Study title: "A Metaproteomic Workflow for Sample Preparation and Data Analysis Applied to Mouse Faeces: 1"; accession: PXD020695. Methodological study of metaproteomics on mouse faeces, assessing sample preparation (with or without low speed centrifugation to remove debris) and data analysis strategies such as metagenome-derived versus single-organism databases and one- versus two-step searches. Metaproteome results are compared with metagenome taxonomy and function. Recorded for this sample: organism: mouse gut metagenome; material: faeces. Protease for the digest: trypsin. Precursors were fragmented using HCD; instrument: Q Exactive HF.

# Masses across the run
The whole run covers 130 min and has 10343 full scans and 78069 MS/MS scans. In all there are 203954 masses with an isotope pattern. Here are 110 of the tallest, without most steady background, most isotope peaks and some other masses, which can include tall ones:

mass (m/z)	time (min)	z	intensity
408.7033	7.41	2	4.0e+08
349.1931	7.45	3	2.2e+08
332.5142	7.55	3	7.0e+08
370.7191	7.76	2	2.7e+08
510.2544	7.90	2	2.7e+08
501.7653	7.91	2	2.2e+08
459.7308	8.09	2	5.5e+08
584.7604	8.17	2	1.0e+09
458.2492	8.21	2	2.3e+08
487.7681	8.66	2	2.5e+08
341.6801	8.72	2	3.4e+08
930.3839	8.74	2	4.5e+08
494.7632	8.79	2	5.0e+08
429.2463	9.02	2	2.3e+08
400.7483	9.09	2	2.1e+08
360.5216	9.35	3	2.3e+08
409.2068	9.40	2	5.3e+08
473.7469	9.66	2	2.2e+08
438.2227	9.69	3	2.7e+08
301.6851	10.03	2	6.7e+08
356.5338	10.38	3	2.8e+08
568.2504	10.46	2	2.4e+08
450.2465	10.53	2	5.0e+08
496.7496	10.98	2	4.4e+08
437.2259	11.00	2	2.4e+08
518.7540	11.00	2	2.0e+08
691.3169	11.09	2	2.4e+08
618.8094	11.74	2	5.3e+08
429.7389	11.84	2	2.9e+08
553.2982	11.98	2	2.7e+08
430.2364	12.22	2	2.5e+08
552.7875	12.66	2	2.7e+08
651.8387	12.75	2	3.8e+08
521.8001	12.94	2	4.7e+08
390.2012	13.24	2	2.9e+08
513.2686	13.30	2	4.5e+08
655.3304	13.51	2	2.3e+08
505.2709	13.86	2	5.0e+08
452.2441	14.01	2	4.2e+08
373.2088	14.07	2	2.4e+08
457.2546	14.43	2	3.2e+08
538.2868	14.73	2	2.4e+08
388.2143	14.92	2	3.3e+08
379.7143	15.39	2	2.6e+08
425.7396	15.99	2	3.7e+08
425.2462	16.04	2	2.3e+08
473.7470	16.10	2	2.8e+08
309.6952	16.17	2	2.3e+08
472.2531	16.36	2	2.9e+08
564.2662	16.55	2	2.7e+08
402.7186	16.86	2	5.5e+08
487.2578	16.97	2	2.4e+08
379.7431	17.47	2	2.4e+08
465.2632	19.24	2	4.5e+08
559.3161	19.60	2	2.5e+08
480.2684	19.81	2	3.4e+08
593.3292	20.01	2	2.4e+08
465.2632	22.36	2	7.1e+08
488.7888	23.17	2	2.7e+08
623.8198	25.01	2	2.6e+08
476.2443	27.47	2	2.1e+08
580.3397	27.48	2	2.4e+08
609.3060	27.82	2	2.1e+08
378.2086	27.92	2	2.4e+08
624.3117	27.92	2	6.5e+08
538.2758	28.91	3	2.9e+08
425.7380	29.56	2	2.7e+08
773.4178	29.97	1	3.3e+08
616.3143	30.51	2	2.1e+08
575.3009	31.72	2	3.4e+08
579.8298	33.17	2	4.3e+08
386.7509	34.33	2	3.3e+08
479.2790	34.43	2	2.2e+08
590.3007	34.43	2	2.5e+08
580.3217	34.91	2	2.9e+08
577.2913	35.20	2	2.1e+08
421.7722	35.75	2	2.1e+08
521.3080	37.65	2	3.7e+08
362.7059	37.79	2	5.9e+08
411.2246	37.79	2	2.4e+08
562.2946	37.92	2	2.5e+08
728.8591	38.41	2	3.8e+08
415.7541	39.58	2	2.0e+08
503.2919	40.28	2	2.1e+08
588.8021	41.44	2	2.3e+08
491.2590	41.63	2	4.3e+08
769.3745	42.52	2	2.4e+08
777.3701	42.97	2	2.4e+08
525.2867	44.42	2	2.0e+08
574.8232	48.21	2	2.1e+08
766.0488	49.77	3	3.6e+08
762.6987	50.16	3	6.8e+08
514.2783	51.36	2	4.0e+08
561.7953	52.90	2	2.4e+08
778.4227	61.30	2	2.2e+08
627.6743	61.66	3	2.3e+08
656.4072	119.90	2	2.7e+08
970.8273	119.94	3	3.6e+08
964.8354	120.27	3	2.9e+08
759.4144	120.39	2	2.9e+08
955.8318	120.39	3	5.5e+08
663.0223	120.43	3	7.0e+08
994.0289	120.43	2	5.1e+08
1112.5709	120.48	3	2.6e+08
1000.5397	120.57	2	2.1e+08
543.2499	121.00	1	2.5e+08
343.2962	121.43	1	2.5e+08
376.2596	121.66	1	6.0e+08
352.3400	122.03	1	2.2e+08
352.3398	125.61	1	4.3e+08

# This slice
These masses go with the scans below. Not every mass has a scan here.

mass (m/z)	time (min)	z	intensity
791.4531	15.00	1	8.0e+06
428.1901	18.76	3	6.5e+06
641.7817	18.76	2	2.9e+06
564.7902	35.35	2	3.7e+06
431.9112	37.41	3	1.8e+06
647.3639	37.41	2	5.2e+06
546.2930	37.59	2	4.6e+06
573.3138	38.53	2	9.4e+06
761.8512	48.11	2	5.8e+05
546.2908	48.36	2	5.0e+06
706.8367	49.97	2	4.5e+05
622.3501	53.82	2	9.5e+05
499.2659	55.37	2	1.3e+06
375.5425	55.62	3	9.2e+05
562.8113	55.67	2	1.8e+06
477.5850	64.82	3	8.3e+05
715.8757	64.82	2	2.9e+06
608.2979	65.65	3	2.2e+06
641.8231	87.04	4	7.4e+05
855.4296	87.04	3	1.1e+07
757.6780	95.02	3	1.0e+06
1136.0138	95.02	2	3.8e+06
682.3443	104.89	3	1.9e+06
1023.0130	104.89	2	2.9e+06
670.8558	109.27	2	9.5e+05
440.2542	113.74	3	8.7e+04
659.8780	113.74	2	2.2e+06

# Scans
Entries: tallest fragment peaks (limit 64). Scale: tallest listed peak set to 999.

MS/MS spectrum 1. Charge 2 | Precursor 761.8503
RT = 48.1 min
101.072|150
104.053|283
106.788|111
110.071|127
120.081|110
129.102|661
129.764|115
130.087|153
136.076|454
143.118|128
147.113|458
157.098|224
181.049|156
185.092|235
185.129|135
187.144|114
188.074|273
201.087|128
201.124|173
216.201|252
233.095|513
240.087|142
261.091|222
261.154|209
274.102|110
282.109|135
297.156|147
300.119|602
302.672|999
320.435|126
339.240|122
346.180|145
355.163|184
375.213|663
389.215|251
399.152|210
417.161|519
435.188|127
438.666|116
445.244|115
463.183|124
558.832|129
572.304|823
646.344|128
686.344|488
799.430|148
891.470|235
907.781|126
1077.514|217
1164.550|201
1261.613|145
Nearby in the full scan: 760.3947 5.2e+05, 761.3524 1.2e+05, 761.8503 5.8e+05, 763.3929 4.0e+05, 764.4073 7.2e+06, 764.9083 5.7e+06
Top candidate: MEPSDYLNPAQEK at M+1
Estimated confidence: 99%
Could also be: n/a
Peak identities: 147.113 [y1], 572.304 [y5], 686.344 [y6], 799.430 [y7], 1077.514 [y9], 1164.550 [y10], 1261.613 [y11], 261.091 [b2], 129.102 [y1-H2O], 130.087 [y1-NH3], 233.095 [a2], 282.109 [internal PSD-H2O], 297.156 [internal PAQ], 300.119 [internal PSD], 463.183 [internal PSDY], 101.072 [imm. Q], 104.053 [imm. M], 136.076 [imm. Y]

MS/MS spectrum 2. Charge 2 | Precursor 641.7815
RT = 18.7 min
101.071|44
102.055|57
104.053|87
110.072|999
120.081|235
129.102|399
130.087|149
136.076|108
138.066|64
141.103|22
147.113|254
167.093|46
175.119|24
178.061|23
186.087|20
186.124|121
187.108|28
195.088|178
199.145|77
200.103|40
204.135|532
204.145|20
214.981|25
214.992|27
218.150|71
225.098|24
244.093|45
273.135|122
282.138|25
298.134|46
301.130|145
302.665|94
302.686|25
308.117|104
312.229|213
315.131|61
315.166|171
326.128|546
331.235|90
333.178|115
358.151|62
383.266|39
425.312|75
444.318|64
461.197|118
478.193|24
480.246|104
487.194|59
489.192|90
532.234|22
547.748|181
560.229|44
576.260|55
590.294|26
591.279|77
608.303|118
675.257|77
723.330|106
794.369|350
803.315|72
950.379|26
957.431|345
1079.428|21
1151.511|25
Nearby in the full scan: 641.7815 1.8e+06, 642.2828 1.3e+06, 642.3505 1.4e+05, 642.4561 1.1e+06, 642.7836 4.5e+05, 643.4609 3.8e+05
Top candidate: MGHYADQFEGK
Estimated confidence: 99%
Could also be: n/a
Peak identities: 147.113 [y1], 204.135 [y2], 333.178 [y3], 480.246 [y4], 608.303 [y5], 723.330 [y6], 794.369 [y7], 957.431 [y8], 547.748 [y9^2], 1151.511 [y10], 576.260 [y10^2], 326.128 [b3], 489.192 [b4], 560.229 [b5], 675.257 [b6], 803.315 [b7], 950.379 [b8], 1079.428 [b9], 129.102 [y1-H2O], 130.087 [y1-NH3], 186.124 [y2-H2O], 187.108 [y2-NH3], 315.166 [y3-H2O], 590.294 [y5-H2O], 591.279 [y5-NH3], 308.117 [b3-H2O], 298.134 [a3], 461.197 [a4], 532.234 [a5], 167.093 [internal GH-CO], 195.088 [internal GH], 244.093 [internal DQ], 273.135 [internal HY-CO], 301.130 [internal HY], 315.131 [internal ADQ], 358.151 [internal GHY], 478.193 [internal YADQ], 487.194 [internal HYAD], 101.071 [imm. Q], 102.055 [imm. E], 104.053 [imm. M], 110.072 [imm. H], 120.081 [imm. F], 136.076 [imm. Y]

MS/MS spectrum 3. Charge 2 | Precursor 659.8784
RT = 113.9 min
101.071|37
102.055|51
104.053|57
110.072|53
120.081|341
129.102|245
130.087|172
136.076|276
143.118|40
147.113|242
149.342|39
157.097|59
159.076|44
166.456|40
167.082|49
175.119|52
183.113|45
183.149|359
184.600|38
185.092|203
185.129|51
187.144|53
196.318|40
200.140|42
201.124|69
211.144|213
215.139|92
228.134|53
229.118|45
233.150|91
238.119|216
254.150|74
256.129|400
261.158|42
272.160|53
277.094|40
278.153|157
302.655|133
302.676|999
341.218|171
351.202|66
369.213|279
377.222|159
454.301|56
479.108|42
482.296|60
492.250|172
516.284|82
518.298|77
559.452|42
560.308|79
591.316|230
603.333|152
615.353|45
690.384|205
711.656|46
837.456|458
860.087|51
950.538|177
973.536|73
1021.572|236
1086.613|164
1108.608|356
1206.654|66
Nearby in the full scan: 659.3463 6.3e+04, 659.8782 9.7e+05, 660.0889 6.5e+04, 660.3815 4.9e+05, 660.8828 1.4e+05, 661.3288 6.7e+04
Top candidate: LPSALFVVDVMK
Estimated confidence: 99%
Could also be: n/a
Peak identities: 147.113 [y1], 278.153 [y2], 377.222 [y3], 492.250 [y4], 591.316 [y5], 690.384 [y6], 837.456 [y7], 950.538 [y8], 1021.572 [y9], 1108.608 [y10], 603.333 [y11^2], 211.144 [b2], 369.213 [b4], 482.296 [b5], 129.102 [y1-H2O], 130.087 [y1-NH3], 351.202 [b4-H2O], 183.149 [a2], 341.218 [a4], 454.301 [a5], 157.097 [internal PS-CO], 159.076 [internal SA], 167.082 [internal PS-H2O], 185.092 [internal PS], 185.129 [internal AL], 238.119 [internal PSA-H2O], 254.150 [internal SAL-H2O], 256.129 [internal PSA], 261.158 [internal LF], 272.160 [internal SAL], 516.284 [internal PSALF], 615.353 [internal PSALFV], 104.053 [imm. M], 120.081 [imm. F]

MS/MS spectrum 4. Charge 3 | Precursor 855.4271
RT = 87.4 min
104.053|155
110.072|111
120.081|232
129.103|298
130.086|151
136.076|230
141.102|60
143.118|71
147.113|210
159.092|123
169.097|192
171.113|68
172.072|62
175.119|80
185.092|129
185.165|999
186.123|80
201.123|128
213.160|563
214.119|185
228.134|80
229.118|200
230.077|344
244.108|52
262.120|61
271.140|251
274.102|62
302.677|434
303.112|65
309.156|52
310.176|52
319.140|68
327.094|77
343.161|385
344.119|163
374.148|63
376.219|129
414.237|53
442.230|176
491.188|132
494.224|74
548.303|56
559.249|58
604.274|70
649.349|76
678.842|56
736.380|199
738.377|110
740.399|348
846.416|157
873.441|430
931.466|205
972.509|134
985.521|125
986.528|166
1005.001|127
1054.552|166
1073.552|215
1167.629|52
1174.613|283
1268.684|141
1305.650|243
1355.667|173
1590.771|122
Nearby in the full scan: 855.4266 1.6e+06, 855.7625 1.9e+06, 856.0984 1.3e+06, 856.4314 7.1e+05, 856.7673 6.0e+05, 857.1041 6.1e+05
Top candidate: VLNDNWGMVGGLMTTVH[Oxidation]ATTATQK at M+3
Estimated confidence: 95%
Could also be: n/a
Peak identities: 147.113 [y1], 376.219 [y3], 548.303 [y5], 649.349 [y6], 873.441 [y8], 972.509 [y9], 1073.552 [y10], 1174.613 [y11], 1305.650 [y12], 738.377 [y14^2], 213.160 [b2], 442.230 [b4], 129.103 [y1-H2O], 130.086 [y1-NH3], 310.176 [b3-NH3], 185.165 [a2], 414.237 [a4], 214.119 [internal VGG], 228.134 [internal GGL], 343.161 [internal LND], 344.119 [internal NDN], 104.053 [imm. M], 110.072 [imm. H], 159.092 [imm. W]

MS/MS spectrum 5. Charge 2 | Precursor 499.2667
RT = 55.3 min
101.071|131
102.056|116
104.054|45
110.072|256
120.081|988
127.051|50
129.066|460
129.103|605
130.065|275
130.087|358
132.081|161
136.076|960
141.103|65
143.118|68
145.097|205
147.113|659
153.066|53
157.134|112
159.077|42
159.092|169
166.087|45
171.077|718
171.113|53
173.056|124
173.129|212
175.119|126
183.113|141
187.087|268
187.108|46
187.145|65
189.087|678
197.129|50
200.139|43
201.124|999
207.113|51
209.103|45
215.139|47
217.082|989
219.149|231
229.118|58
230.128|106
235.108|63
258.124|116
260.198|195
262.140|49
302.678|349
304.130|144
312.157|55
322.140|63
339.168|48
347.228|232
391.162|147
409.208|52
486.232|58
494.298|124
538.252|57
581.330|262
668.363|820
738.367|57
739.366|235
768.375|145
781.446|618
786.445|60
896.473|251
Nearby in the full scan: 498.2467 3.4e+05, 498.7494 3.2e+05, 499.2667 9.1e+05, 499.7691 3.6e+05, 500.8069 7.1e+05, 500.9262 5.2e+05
Top candidate: TDLSSFSLK
Estimated confidence: 99%
Could also be: n/a
Peak identities: 147.113 [y1], 260.198 [y2], 347.228 [y3], 494.298 [y4], 581.330 [y5], 668.363 [y6], 781.446 [y7], 896.473 [y8], 217.082 [b2], 129.103 [y1-H2O], 130.087 [y1-NH3], 312.157 [b3-H2O], 189.087 [a2], 173.129 [internal LS-CO], 183.113 [internal LS-H2O], 201.124 [internal LS], 207.113 [internal SF-CO], 229.118 [internal DL], 235.108 [internal SF], 304.130 [internal SSF-H2O], 322.140 [internal SSF], 120.081 [imm. F]

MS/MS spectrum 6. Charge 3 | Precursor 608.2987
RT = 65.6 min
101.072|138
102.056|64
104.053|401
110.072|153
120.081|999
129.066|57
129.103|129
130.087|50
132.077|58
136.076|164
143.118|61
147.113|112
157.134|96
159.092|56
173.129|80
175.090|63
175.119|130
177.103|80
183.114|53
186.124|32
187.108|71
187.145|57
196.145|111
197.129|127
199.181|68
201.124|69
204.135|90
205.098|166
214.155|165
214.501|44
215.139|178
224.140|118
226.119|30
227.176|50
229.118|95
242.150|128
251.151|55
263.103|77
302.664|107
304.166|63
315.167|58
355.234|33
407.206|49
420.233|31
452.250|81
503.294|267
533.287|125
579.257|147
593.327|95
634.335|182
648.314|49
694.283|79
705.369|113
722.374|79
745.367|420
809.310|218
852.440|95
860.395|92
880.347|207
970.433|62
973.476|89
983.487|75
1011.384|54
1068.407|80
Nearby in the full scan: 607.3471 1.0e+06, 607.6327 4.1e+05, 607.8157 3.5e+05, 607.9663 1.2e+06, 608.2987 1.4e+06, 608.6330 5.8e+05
Top candidate: FDVGHSQAQFAMGAISR at M+1
Estimated confidence: 90%
Could also be: n/a
Peak identities: 175.119 [y1], 503.294 [y5], 634.335 [y6], 705.369 [y7], 852.440 [y8], 263.103 [b2], 970.433 [b9], 242.150 [internal GAI], 101.072 [imm. Q], 104.053 [imm. M], 110.072 [imm. H], 120.081 [imm. F]

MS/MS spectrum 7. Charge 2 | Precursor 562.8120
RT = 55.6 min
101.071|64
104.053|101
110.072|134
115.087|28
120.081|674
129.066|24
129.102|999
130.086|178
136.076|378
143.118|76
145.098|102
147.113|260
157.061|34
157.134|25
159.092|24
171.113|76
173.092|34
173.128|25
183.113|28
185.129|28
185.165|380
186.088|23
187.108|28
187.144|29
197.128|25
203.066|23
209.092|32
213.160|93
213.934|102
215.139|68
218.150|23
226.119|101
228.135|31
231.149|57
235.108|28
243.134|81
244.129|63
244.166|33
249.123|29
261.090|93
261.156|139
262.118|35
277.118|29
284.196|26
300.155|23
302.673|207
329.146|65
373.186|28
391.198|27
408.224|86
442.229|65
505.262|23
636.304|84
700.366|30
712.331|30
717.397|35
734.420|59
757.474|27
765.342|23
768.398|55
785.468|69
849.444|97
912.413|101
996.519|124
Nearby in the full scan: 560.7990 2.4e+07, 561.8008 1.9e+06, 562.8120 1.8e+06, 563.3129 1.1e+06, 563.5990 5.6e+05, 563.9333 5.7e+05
Top candidate: KFDVNLFNK
Estimated confidence: 99%
Could also be: n/a
Peak identities: 147.113 [y1], 261.156 [y2], 408.224 [y3], 734.420 [y6], 849.444 [y7], 996.519 [y8], 391.198 [b3], 717.397 [b6], 129.102 [y1-H2O], 130.086 [y1-NH3], 244.129 [y2-NH3], 373.186 [b3-H2O], 700.366 [b6-NH3], 329.146 [internal DVN], 442.229 [internal DVNL], 120.081 [imm. F]

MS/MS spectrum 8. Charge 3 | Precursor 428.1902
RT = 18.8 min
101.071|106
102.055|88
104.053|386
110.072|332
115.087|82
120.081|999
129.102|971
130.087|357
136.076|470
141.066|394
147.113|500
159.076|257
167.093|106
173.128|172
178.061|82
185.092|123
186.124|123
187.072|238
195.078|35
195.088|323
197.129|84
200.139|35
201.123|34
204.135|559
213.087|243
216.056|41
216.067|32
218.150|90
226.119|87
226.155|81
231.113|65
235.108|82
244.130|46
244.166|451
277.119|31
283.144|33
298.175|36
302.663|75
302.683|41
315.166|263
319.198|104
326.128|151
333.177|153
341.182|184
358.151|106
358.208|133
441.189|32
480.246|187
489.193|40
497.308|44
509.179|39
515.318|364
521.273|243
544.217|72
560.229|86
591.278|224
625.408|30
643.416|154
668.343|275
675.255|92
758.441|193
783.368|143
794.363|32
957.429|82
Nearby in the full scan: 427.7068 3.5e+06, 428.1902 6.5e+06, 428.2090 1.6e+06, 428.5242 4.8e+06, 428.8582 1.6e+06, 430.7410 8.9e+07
The same neutral mass as scan 2, at another charge and at about the same time. Shared peaks include scan 2's b5, b6, y1, y2, y3, y4, y7 and y8.
Top candidate: MGHYADQFEGK
Estimated confidence: 99%
Could also be: n/a
Peak identities: 147.113 [y1], 204.135 [y2], 333.177 [y3], 167.093 [y3^2], 480.246 [y4], 794.363 [y7], 957.429 [y8], 326.128 [b3], 489.193 [b4], 560.229 [b5], 675.255 [b6], 129.102 [y1-H2O], 130.087 [y1-NH3], 186.124 [y2-H2O], 315.166 [y3-H2O], 591.278 [y5-NH3], 159.076 [internal AD-CO], 187.072 [internal AD], 195.088 [internal GH], 235.108 [internal YA], 277.119 [internal FE], 358.151 [internal GHY], 101.071 [imm. Q], 102.055 [imm. E], 104.053 [imm. M], 110.072 [imm. H], 120.081 [imm. F], 136.076 [imm. Y]

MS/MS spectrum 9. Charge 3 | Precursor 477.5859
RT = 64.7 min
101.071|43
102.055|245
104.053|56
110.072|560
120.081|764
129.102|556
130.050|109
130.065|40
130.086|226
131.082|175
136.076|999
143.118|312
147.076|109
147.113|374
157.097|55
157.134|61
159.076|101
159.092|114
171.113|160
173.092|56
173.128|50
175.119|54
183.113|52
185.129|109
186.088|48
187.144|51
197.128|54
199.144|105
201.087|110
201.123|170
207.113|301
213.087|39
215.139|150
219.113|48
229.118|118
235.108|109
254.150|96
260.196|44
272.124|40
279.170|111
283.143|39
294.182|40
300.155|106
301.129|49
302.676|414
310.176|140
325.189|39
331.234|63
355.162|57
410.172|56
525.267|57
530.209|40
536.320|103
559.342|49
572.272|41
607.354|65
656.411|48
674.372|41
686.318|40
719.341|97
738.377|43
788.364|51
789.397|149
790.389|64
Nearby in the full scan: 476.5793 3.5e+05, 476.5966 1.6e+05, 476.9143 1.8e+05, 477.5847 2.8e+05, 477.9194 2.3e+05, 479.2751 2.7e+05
Top candidate: AEATVAVDDLDAIK
Estimated confidence: 90%
Could also be: n/a
Peak identities: 147.113 [y1], 260.196 [y2], 331.234 [y3], 559.342 [y5], 674.372 [y6], 789.397 [y7], 201.087 [b2], 272.124 [b3], 129.102 [y1-H2O], 130.086 [y1-NH3], 355.162 [b4-H2O], 525.267 [b6-H2O], 173.092 [a2], 102.055 [imm. E]

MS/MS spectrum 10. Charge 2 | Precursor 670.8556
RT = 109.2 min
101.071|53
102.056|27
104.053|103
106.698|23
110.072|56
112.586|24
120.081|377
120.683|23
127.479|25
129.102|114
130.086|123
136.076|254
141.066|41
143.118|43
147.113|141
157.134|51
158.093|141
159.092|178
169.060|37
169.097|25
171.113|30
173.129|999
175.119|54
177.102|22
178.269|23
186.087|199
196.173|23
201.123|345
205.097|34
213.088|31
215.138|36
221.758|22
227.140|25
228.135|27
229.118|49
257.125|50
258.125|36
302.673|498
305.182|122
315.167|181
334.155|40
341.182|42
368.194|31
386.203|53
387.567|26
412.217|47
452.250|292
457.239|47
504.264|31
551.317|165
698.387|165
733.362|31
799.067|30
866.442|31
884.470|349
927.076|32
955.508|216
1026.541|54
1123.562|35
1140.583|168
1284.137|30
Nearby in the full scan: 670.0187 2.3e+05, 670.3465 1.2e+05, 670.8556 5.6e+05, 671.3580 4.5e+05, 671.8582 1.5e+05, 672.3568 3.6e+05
Top candidate: SLNAAWFVFGTK
Estimated confidence: 99%
Could also be: n/a
Peak identities: 147.113 [y1], 305.182 [y3], 452.250 [y4], 551.317 [y5], 698.387 [y6], 884.470 [y7], 955.508 [y8], 1026.541 [y9], 1140.583 [y10], 201.123 [b2], 315.167 [b3], 386.203 [b4], 457.239 [b5], 129.102 [y1-H2O], 130.086 [y1-NH3], 341.182 [y6-NH3^2], 1123.562 [y10-NH3], 368.194 [b4-H2O], 173.129 [a2], 158.093 [internal NA-CO], 177.102 [internal FG-CO], 186.087 [internal NA], 205.097 [internal FG], 228.135 [internal LN], 257.125 [internal NAA], 258.125 [internal AW], 334.155 [internal WF], 504.264 [internal AWFV], 120.081 [imm. F], 159.092 [imm. W]

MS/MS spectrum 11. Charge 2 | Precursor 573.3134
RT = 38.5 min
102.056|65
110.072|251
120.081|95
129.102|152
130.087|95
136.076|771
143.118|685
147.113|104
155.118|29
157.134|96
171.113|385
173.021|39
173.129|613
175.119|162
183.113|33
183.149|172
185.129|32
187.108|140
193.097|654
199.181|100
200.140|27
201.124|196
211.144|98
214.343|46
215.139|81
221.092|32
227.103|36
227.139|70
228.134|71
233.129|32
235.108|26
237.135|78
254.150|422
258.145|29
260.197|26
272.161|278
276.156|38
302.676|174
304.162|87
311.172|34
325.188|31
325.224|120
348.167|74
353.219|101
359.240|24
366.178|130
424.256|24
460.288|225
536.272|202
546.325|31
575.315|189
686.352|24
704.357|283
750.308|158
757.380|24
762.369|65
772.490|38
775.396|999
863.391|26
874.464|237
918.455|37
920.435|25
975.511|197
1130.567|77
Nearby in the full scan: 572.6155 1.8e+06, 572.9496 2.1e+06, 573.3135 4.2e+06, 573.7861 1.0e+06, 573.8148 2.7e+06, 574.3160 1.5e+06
Top candidate: GITVAEDTALR
Estimated confidence: 99%
Could also be: n/a
Peak identities: 175.119 [y1], 359.240 [y3], 460.288 [y4], 575.315 [y5], 704.357 [y6], 775.396 [y7], 874.464 [y8], 975.511 [y9], 171.113 [b2], 272.161 [b3], 686.352 [y6-H2O], 757.380 [y7-H2O], 254.150 [b3-H2O], 353.219 [b4-H2O], 424.256 [b5-H2O], 143.118 [a2], 157.134 [internal AL-CO], 173.129 [internal TV-CO], 183.113 [internal TV-H2O], 185.129 [internal AL], 201.124 [internal TV], 215.139 [internal IT], 102.056 [imm. E]

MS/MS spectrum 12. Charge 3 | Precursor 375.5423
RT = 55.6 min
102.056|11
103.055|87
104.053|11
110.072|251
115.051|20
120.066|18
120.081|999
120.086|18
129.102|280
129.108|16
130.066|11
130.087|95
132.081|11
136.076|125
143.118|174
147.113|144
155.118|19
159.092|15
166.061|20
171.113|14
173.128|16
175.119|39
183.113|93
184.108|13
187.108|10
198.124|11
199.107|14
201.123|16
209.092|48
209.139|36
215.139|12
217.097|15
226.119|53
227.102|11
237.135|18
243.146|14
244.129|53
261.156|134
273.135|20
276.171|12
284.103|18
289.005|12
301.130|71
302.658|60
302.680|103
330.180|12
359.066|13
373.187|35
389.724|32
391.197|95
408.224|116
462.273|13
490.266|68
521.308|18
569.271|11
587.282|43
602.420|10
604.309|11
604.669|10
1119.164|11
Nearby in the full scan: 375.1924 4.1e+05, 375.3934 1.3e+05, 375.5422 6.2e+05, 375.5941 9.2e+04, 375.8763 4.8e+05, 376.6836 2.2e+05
The same neutral mass as scan 7, at another charge and at about the same time. Shared peaks include scan 7's b3, y1, y2 and y3.
Top candidate: KFDVNLFNK
Estimated confidence: 99%
Could also be: n/a
Peak identities: 147.113 [y1], 261.156 [y2], 408.224 [y3], 521.308 [y4], 276.171 [b2], 391.197 [b3], 490.266 [b4], 604.309 [b5], 302.658 [b5^2], 129.102 [y1-H2O], 130.087 [y1-NH3], 243.146 [y2-H2O], 244.129 [y2-NH3], 373.187 [b3-H2O], 587.282 [b5-NH3], 462.273 [a4], 120.081 [imm. F]

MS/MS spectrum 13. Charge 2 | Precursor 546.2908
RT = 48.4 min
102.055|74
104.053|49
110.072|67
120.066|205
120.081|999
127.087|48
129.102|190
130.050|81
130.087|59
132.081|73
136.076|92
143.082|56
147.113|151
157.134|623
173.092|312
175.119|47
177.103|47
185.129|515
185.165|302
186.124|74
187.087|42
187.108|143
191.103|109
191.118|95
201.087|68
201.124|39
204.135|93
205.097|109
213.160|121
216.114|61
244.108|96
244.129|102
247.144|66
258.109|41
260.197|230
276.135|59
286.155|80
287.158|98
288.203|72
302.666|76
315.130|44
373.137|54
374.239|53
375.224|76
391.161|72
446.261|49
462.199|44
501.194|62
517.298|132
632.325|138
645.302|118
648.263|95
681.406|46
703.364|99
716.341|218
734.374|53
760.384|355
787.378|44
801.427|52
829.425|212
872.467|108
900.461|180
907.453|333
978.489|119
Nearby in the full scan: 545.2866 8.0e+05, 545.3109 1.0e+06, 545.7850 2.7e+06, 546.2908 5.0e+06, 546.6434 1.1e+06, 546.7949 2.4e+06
Top candidate: IAFGADAADIK
Estimated confidence: 99%
Could also be: n/a
Peak identities: 147.113 [y1], 260.197 [y2], 375.224 [y3], 446.261 [y4], 517.298 [y5], 632.325 [y6], 703.364 [y7], 760.384 [y8], 907.453 [y9], 978.489 [y10], 185.129 [b2], 129.102 [y1-H2O], 130.087 [y1-NH3], 157.134 [a2], 143.082 [internal AA], 177.103 [internal FG-CO], 205.097 [internal FG], 258.109 [internal ADA], 276.135 [internal AFG], 315.130 [internal GADA], 373.137 [internal DAAD], 391.161 [internal FGAD], 120.081 [imm. F]

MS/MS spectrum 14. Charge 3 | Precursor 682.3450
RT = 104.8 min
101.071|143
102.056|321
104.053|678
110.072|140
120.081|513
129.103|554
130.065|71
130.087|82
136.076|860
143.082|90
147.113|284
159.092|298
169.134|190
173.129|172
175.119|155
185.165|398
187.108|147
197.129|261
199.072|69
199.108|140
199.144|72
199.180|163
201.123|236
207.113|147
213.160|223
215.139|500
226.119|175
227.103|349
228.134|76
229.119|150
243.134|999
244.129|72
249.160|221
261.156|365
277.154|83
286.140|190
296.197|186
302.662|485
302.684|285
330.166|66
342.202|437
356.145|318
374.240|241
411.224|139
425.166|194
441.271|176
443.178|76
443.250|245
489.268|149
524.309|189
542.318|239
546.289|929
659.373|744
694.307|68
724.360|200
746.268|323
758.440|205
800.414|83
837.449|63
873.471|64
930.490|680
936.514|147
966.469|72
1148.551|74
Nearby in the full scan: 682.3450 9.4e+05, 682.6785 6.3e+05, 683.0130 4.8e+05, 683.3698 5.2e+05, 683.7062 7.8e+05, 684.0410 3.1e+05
Top candidate: LEVVTPEESMGDVIGDLNK
Estimated confidence: 99%
Could also be: n/a
Peak identities: 147.113 [y1], 261.156 [y2], 374.240 [y3], 489.268 [y4], 546.289 [y5], 659.373 [y6], 758.440 [y7], 873.471 [y8], 930.490 [y9], 966.469 [y18^2], 243.134 [b2], 342.202 [b3], 441.271 [b4], 542.318 [b5], 129.103 [y1-H2O], 130.087 [y1-NH3], 244.129 [y2-NH3], 524.309 [b5-H2O], 215.139 [a2], 173.129 [internal VT-CO], 185.165 [internal VI-CO], 199.108 [internal TP], 199.144 [internal VV], 201.123 [internal VT], 213.160 [internal VI], 227.103 [internal PE], 228.134 [internal LN], 229.119 [internal EV], 286.140 [internal IGD], 356.145 [internal PEE], 443.178 [internal PEES], 102.056 [imm. E], 104.053 [imm. M]

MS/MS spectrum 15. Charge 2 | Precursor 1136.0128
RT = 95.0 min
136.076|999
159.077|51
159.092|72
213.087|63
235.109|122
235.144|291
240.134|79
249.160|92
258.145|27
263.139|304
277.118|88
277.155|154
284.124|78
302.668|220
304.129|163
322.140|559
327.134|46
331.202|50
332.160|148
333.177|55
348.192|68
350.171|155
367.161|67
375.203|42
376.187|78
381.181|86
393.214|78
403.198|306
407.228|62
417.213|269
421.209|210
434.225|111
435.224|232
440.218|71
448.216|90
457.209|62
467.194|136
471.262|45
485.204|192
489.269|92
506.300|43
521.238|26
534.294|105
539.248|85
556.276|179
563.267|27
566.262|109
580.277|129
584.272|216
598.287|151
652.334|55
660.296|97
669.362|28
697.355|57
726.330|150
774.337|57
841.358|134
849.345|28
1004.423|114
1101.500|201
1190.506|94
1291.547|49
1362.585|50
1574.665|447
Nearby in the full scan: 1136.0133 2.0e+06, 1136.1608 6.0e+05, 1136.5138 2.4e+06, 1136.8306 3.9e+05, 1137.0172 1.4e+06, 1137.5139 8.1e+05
Top candidate: YVSAYIPDATWYDYETGEK
Estimated confidence: 99%
Could also be: n/a
Peak identities: 333.177 [y3], 434.225 [y4], 563.267 [y5], 726.330 [y6], 841.358 [y7], 1004.423 [y8], 1190.506 [y9], 1291.547 [y10], 1362.585 [y11], 1574.665 [y13], 263.139 [b2], 350.171 [b3], 421.209 [b4], 584.272 [b5], 697.355 [b6], 258.145 [y2-H2O], 332.160 [b3-H2O], 403.198 [b4-H2O], 566.262 [b5-H2O], 235.144 [a2], 393.214 [a4], 556.276 [a5], 669.362 [a6], 159.077 [internal SA], 213.087 [internal PD], 235.109 [internal AY], 249.160 [internal YI-CO], 277.155 [internal YI], 284.124 [internal PDA], 304.129 [internal SAY-H2O], 322.140 [internal SAY], 348.192 [internal AYI], 435.224 [internal SAYI], 136.076 [imm. Y], 159.092 [imm. W]

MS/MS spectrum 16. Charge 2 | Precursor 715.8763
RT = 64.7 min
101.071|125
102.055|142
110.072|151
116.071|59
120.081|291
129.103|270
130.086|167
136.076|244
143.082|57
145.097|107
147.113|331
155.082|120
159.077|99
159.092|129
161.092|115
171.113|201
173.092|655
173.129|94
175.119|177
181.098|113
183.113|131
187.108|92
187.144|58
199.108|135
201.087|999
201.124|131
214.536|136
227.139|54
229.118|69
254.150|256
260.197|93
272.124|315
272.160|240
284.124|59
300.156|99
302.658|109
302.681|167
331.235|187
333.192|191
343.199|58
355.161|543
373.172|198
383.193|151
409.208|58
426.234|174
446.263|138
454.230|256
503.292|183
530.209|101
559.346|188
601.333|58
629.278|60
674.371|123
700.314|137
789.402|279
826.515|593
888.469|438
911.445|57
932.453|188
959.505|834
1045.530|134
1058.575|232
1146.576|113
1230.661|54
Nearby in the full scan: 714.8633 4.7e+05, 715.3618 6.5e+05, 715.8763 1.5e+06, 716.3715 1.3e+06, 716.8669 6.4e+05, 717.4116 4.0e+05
The same neutral mass as scan 9, in a different charge state and at about the same time. The peaks in common include scan 9's b2, b3, y1, y2, y3, y5, y6 and y7.
Top candidate: AEATVAVDDLDAIK
Estimated confidence: 99%
Could also be: n/a
Peak identities: 147.113 [y1], 260.197 [y2], 331.235 [y3], 446.263 [y4], 559.346 [y5], 674.371 [y6], 789.402 [y7], 888.469 [y8], 959.505 [y9], 1058.575 [y10], 1230.661 [y12], 201.087 [b2], 272.124 [b3], 373.172 [b4], 129.103 [y1-H2O], 130.086 [y1-NH3], 355.161 [b4-H2O], 454.230 [b5-H2O], 173.092 [a2], 171.113 [internal VA], 173.129 [internal TV-CO], 183.113 [internal TV-H2O], 201.124 [internal TV], 229.118 [internal DL], 254.150 [internal ATV-H2O], 272.160 [internal ATV], 300.156 [internal LDA], 343.199 [internal ATVA], 102.055 [imm. E]

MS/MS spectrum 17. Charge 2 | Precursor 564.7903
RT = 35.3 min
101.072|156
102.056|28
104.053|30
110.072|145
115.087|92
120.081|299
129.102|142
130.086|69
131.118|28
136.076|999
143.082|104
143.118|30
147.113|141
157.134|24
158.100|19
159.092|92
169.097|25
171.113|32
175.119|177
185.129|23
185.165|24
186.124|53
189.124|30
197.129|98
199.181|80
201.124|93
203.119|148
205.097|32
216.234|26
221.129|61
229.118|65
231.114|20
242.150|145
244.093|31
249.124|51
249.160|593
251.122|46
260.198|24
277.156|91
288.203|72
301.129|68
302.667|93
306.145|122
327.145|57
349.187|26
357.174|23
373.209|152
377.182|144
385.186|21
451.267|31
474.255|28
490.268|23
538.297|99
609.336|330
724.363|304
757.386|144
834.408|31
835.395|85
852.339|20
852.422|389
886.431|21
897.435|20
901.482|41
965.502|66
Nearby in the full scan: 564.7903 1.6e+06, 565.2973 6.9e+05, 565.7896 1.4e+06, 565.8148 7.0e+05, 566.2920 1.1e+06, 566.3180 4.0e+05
Top candidate: YLQDASYLR
Estimated confidence: 99%
Could also be: n/a
Peak identities: 175.119 [y1], 288.203 [y2], 451.267 [y3], 538.297 [y4], 609.336 [y5], 724.363 [y6], 852.422 [y7], 965.502 [y8], 277.156 [b2], 834.408 [y7-H2O], 835.395 [y7-NH3], 474.255 [y8-H2O^2], 249.160 [a2], 242.150 [internal LQ], 244.093 [internal QD], 357.174 [internal LQD], 101.072 [imm. Q], 136.076 [imm. Y]

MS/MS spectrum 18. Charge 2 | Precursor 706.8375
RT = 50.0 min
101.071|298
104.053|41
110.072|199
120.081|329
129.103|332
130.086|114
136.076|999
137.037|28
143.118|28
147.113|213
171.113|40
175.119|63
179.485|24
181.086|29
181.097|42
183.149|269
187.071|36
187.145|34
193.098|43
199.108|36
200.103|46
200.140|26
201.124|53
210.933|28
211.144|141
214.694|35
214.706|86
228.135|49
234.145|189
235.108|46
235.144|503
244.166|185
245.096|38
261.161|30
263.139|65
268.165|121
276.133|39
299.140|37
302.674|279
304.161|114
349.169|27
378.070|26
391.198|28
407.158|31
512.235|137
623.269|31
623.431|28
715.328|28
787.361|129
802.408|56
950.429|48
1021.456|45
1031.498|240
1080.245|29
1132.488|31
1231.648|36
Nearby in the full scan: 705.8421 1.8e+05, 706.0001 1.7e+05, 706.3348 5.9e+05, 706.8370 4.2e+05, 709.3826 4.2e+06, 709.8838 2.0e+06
Top candidate: YVQAYFQYDSK at M+1
Estimated confidence: 99%
Could also be: n/a
Peak identities: 147.113 [y1], 234.145 [y2], 349.169 [y3], 512.235 [y4], 787.361 [y6], 950.429 [y7], 1021.456 [y8], 263.139 [b2], 391.198 [b3], 129.103 [y1-H2O], 130.086 [y1-NH3], 623.269 [y5-NH3], 1132.488 [y9-NH3], 235.144 [a2], 200.103 [internal QA], 200.140 [internal VQ-CO], 228.135 [internal VQ], 235.108 [internal AY], 276.133 [internal FQ], 407.158 [internal QYD], 101.071 [imm. Q], 120.081 [imm. F], 136.076 [imm. Y]

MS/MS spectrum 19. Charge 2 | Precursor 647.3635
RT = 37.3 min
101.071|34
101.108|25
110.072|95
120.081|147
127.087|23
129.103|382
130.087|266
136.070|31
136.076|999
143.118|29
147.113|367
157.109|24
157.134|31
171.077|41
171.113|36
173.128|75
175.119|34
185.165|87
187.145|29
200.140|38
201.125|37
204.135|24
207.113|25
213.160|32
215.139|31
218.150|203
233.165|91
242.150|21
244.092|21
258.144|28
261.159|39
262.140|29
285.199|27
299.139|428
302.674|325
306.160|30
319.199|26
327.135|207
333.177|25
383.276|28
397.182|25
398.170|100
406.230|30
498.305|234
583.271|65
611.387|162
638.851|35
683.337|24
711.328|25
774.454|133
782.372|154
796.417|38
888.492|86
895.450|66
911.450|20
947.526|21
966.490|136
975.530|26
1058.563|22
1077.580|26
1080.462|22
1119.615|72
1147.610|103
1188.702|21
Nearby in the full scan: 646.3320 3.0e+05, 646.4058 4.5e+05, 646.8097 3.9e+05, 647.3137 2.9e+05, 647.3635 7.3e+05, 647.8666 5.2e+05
Top candidate: RLIDIYNSTAK
Estimated confidence: 99%
Could also be: n/a
Peak identities: 147.113 [y1], 218.150 [y2], 319.199 [y3], 406.230 [y4], 683.337 [y6], 796.417 [y7], 911.450 [y8], 383.276 [b3], 498.305 [b4], 611.387 [b5], 774.454 [b6], 888.492 [b7], 975.530 [b8], 1147.610 [b10], 129.103 [y1-H2O], 130.087 [y1-NH3], 200.140 [y2-H2O], 201.125 [y2-NH3], 1119.615 [y10-H2O], 1058.563 [b9-H2O], 947.526 [a8], 638.851 [precursor-NH3^2], 101.108 [imm. K], 136.076 [imm. Y]

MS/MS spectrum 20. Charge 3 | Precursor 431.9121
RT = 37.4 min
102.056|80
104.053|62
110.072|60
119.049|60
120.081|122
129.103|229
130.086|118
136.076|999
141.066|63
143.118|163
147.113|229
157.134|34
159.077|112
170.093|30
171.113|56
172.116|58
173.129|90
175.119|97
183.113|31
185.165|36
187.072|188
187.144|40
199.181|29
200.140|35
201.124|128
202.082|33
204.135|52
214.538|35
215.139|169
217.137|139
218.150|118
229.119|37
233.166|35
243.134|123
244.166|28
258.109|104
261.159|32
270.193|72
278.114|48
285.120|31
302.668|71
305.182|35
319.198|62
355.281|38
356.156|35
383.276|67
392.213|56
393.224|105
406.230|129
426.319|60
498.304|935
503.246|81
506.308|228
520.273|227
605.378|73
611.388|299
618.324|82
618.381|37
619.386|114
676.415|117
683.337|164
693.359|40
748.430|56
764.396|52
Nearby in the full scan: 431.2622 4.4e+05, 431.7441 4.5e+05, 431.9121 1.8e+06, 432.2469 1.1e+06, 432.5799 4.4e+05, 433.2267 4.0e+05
Same neutral mass as scan 19, in a different charge state and at about the same time. The peaks in common include scan 19's b3, b4, b5, y1, y2, y3, y4 and y6.
Top candidate: RLIDIYNSTAK
Estimated confidence: 99%
Could also be: n/a
Peak identities: 147.113 [y1], 218.150 [y2], 319.198 [y3], 406.230 [y4], 520.273 [y5], 683.337 [y6], 270.193 [b2], 383.276 [b3], 498.304 [b4], 611.388 [b5], 129.103 [y1-H2O], 130.086 [y1-NH3], 200.140 [y2-H2O], 201.124 [y2-NH3], 503.246 [y5-NH3], 355.281 [a3], 202.082 [internal NS], 229.119 [internal ID], 278.114 [internal YN], 136.076 [imm. Y]

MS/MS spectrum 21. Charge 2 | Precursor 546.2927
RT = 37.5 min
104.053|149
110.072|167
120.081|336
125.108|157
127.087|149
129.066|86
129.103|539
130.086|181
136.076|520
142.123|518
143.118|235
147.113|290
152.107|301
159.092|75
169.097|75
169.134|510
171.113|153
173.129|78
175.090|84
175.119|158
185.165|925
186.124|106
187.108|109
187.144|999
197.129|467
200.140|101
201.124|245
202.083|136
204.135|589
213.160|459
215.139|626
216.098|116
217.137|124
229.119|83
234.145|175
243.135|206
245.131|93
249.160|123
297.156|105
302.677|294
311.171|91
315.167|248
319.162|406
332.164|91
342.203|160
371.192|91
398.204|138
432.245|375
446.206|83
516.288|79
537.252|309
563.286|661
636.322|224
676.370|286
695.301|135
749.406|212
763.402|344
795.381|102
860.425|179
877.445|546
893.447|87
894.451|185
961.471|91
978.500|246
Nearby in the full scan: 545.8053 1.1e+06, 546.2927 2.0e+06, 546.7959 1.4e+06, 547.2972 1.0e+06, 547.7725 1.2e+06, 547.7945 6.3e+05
Top candidate: LTNSIMLDGK
Estimated confidence: 99%
Could also be: n/a
Peak identities: 147.113 [y1], 204.135 [y2], 319.162 [y3], 432.245 [y4], 563.286 [y5], 676.370 [y6], 763.402 [y7], 877.445 [y8], 978.500 [y9], 215.139 [b2], 129.103 [y1-H2O], 130.086 [y1-NH3], 186.124 [y2-H2O], 187.108 [y2-NH3], 860.425 [y8-NH3], 961.471 [y9-NH3], 197.129 [b2-H2O], 311.171 [b3-H2O], 398.204 [b4-H2O], 187.144 [a2], 173.129 [internal SI-CO], 201.124 [internal SI], 202.083 [internal NS], 216.098 [internal TN], 217.137 [internal IM-CO], 229.119 [internal LD], 245.131 [internal IM], 297.156 [internal NSI-H2O], 315.167 [internal NSI], 332.164 [internal SIM], 446.206 [internal NSIM], 104.053 [imm. M]

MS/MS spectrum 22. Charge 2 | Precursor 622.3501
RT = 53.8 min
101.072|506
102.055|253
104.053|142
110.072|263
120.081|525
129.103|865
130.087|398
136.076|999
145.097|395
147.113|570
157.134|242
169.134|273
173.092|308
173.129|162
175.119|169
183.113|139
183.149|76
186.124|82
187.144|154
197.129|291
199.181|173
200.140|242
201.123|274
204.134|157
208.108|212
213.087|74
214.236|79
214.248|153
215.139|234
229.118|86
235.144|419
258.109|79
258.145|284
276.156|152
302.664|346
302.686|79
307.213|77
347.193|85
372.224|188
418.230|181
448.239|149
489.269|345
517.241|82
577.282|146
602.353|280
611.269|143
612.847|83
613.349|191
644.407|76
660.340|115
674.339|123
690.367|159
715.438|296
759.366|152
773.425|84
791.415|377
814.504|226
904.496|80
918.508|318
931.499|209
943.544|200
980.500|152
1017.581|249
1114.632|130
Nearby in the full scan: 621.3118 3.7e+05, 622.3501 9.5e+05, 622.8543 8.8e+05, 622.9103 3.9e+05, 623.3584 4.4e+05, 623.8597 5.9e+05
Top candidate: QPLLTLEATEK at M+1
Estimated confidence: 98%
Could also be: n/a
Peak identities: 147.113 [y1], 276.156 [y2], 448.239 [y4], 577.282 [y5], 690.367 [y6], 791.415 [y7], 904.496 [y8], 1017.581 [y9], 1114.632 [y10], 129.103 [y1-H2O], 130.087 [y1-NH3], 258.145 [y2-H2O], 208.108 [b2-H2O], 101.072 [a1], 612.847 [precursor-H2O^2], 102.055 [imm. E], 613.349 [precursor-H2O^2 iso1]

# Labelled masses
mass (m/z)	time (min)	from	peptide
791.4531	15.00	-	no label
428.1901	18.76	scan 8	MGHYADQFEGK
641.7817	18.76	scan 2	MGHYADQFEGK
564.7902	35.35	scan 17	YLQDASYLR
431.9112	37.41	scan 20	RLIDIYNSTAK
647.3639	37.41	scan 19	RLIDIYNSTAK
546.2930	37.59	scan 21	LTNSIMLDGK
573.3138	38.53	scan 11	GITVAEDTALR
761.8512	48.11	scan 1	MEPSDYLNPAQEK at M+1
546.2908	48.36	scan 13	IAFGADAADIK
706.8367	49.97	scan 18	YVQAYFQYDSK at M+1
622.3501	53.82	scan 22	QPLLTLEATEK at M+1
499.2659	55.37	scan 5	TDLSSFSLK
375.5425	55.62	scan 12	KFDVNLFNK
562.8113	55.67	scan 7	KFDVNLFNK
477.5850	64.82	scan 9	AEATVAVDDLDAIK
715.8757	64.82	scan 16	AEATVAVDDLDAIK
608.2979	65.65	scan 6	FDVGHSQAQFAMGAISR at M+1
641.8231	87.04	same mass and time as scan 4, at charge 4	VLNDNWGMVGGLMTTVH[Oxidation]ATTATQK at M+3
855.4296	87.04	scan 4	VLNDNWGMVGGLMTTVH[Oxidation]ATTATQK at M+3
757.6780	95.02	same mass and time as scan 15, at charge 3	YVSAYIPDATWYDYETGEK
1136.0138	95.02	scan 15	YVSAYIPDATWYDYETGEK
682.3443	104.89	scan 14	LEVVTPEESMGDVIGDLNK
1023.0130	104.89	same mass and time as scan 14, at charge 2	LEVVTPEESMGDVIGDLNK
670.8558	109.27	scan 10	SLNAAWFVFGTK
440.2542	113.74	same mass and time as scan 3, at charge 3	LPSALFVVDVMK
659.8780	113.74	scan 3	LPSALFVVDVMK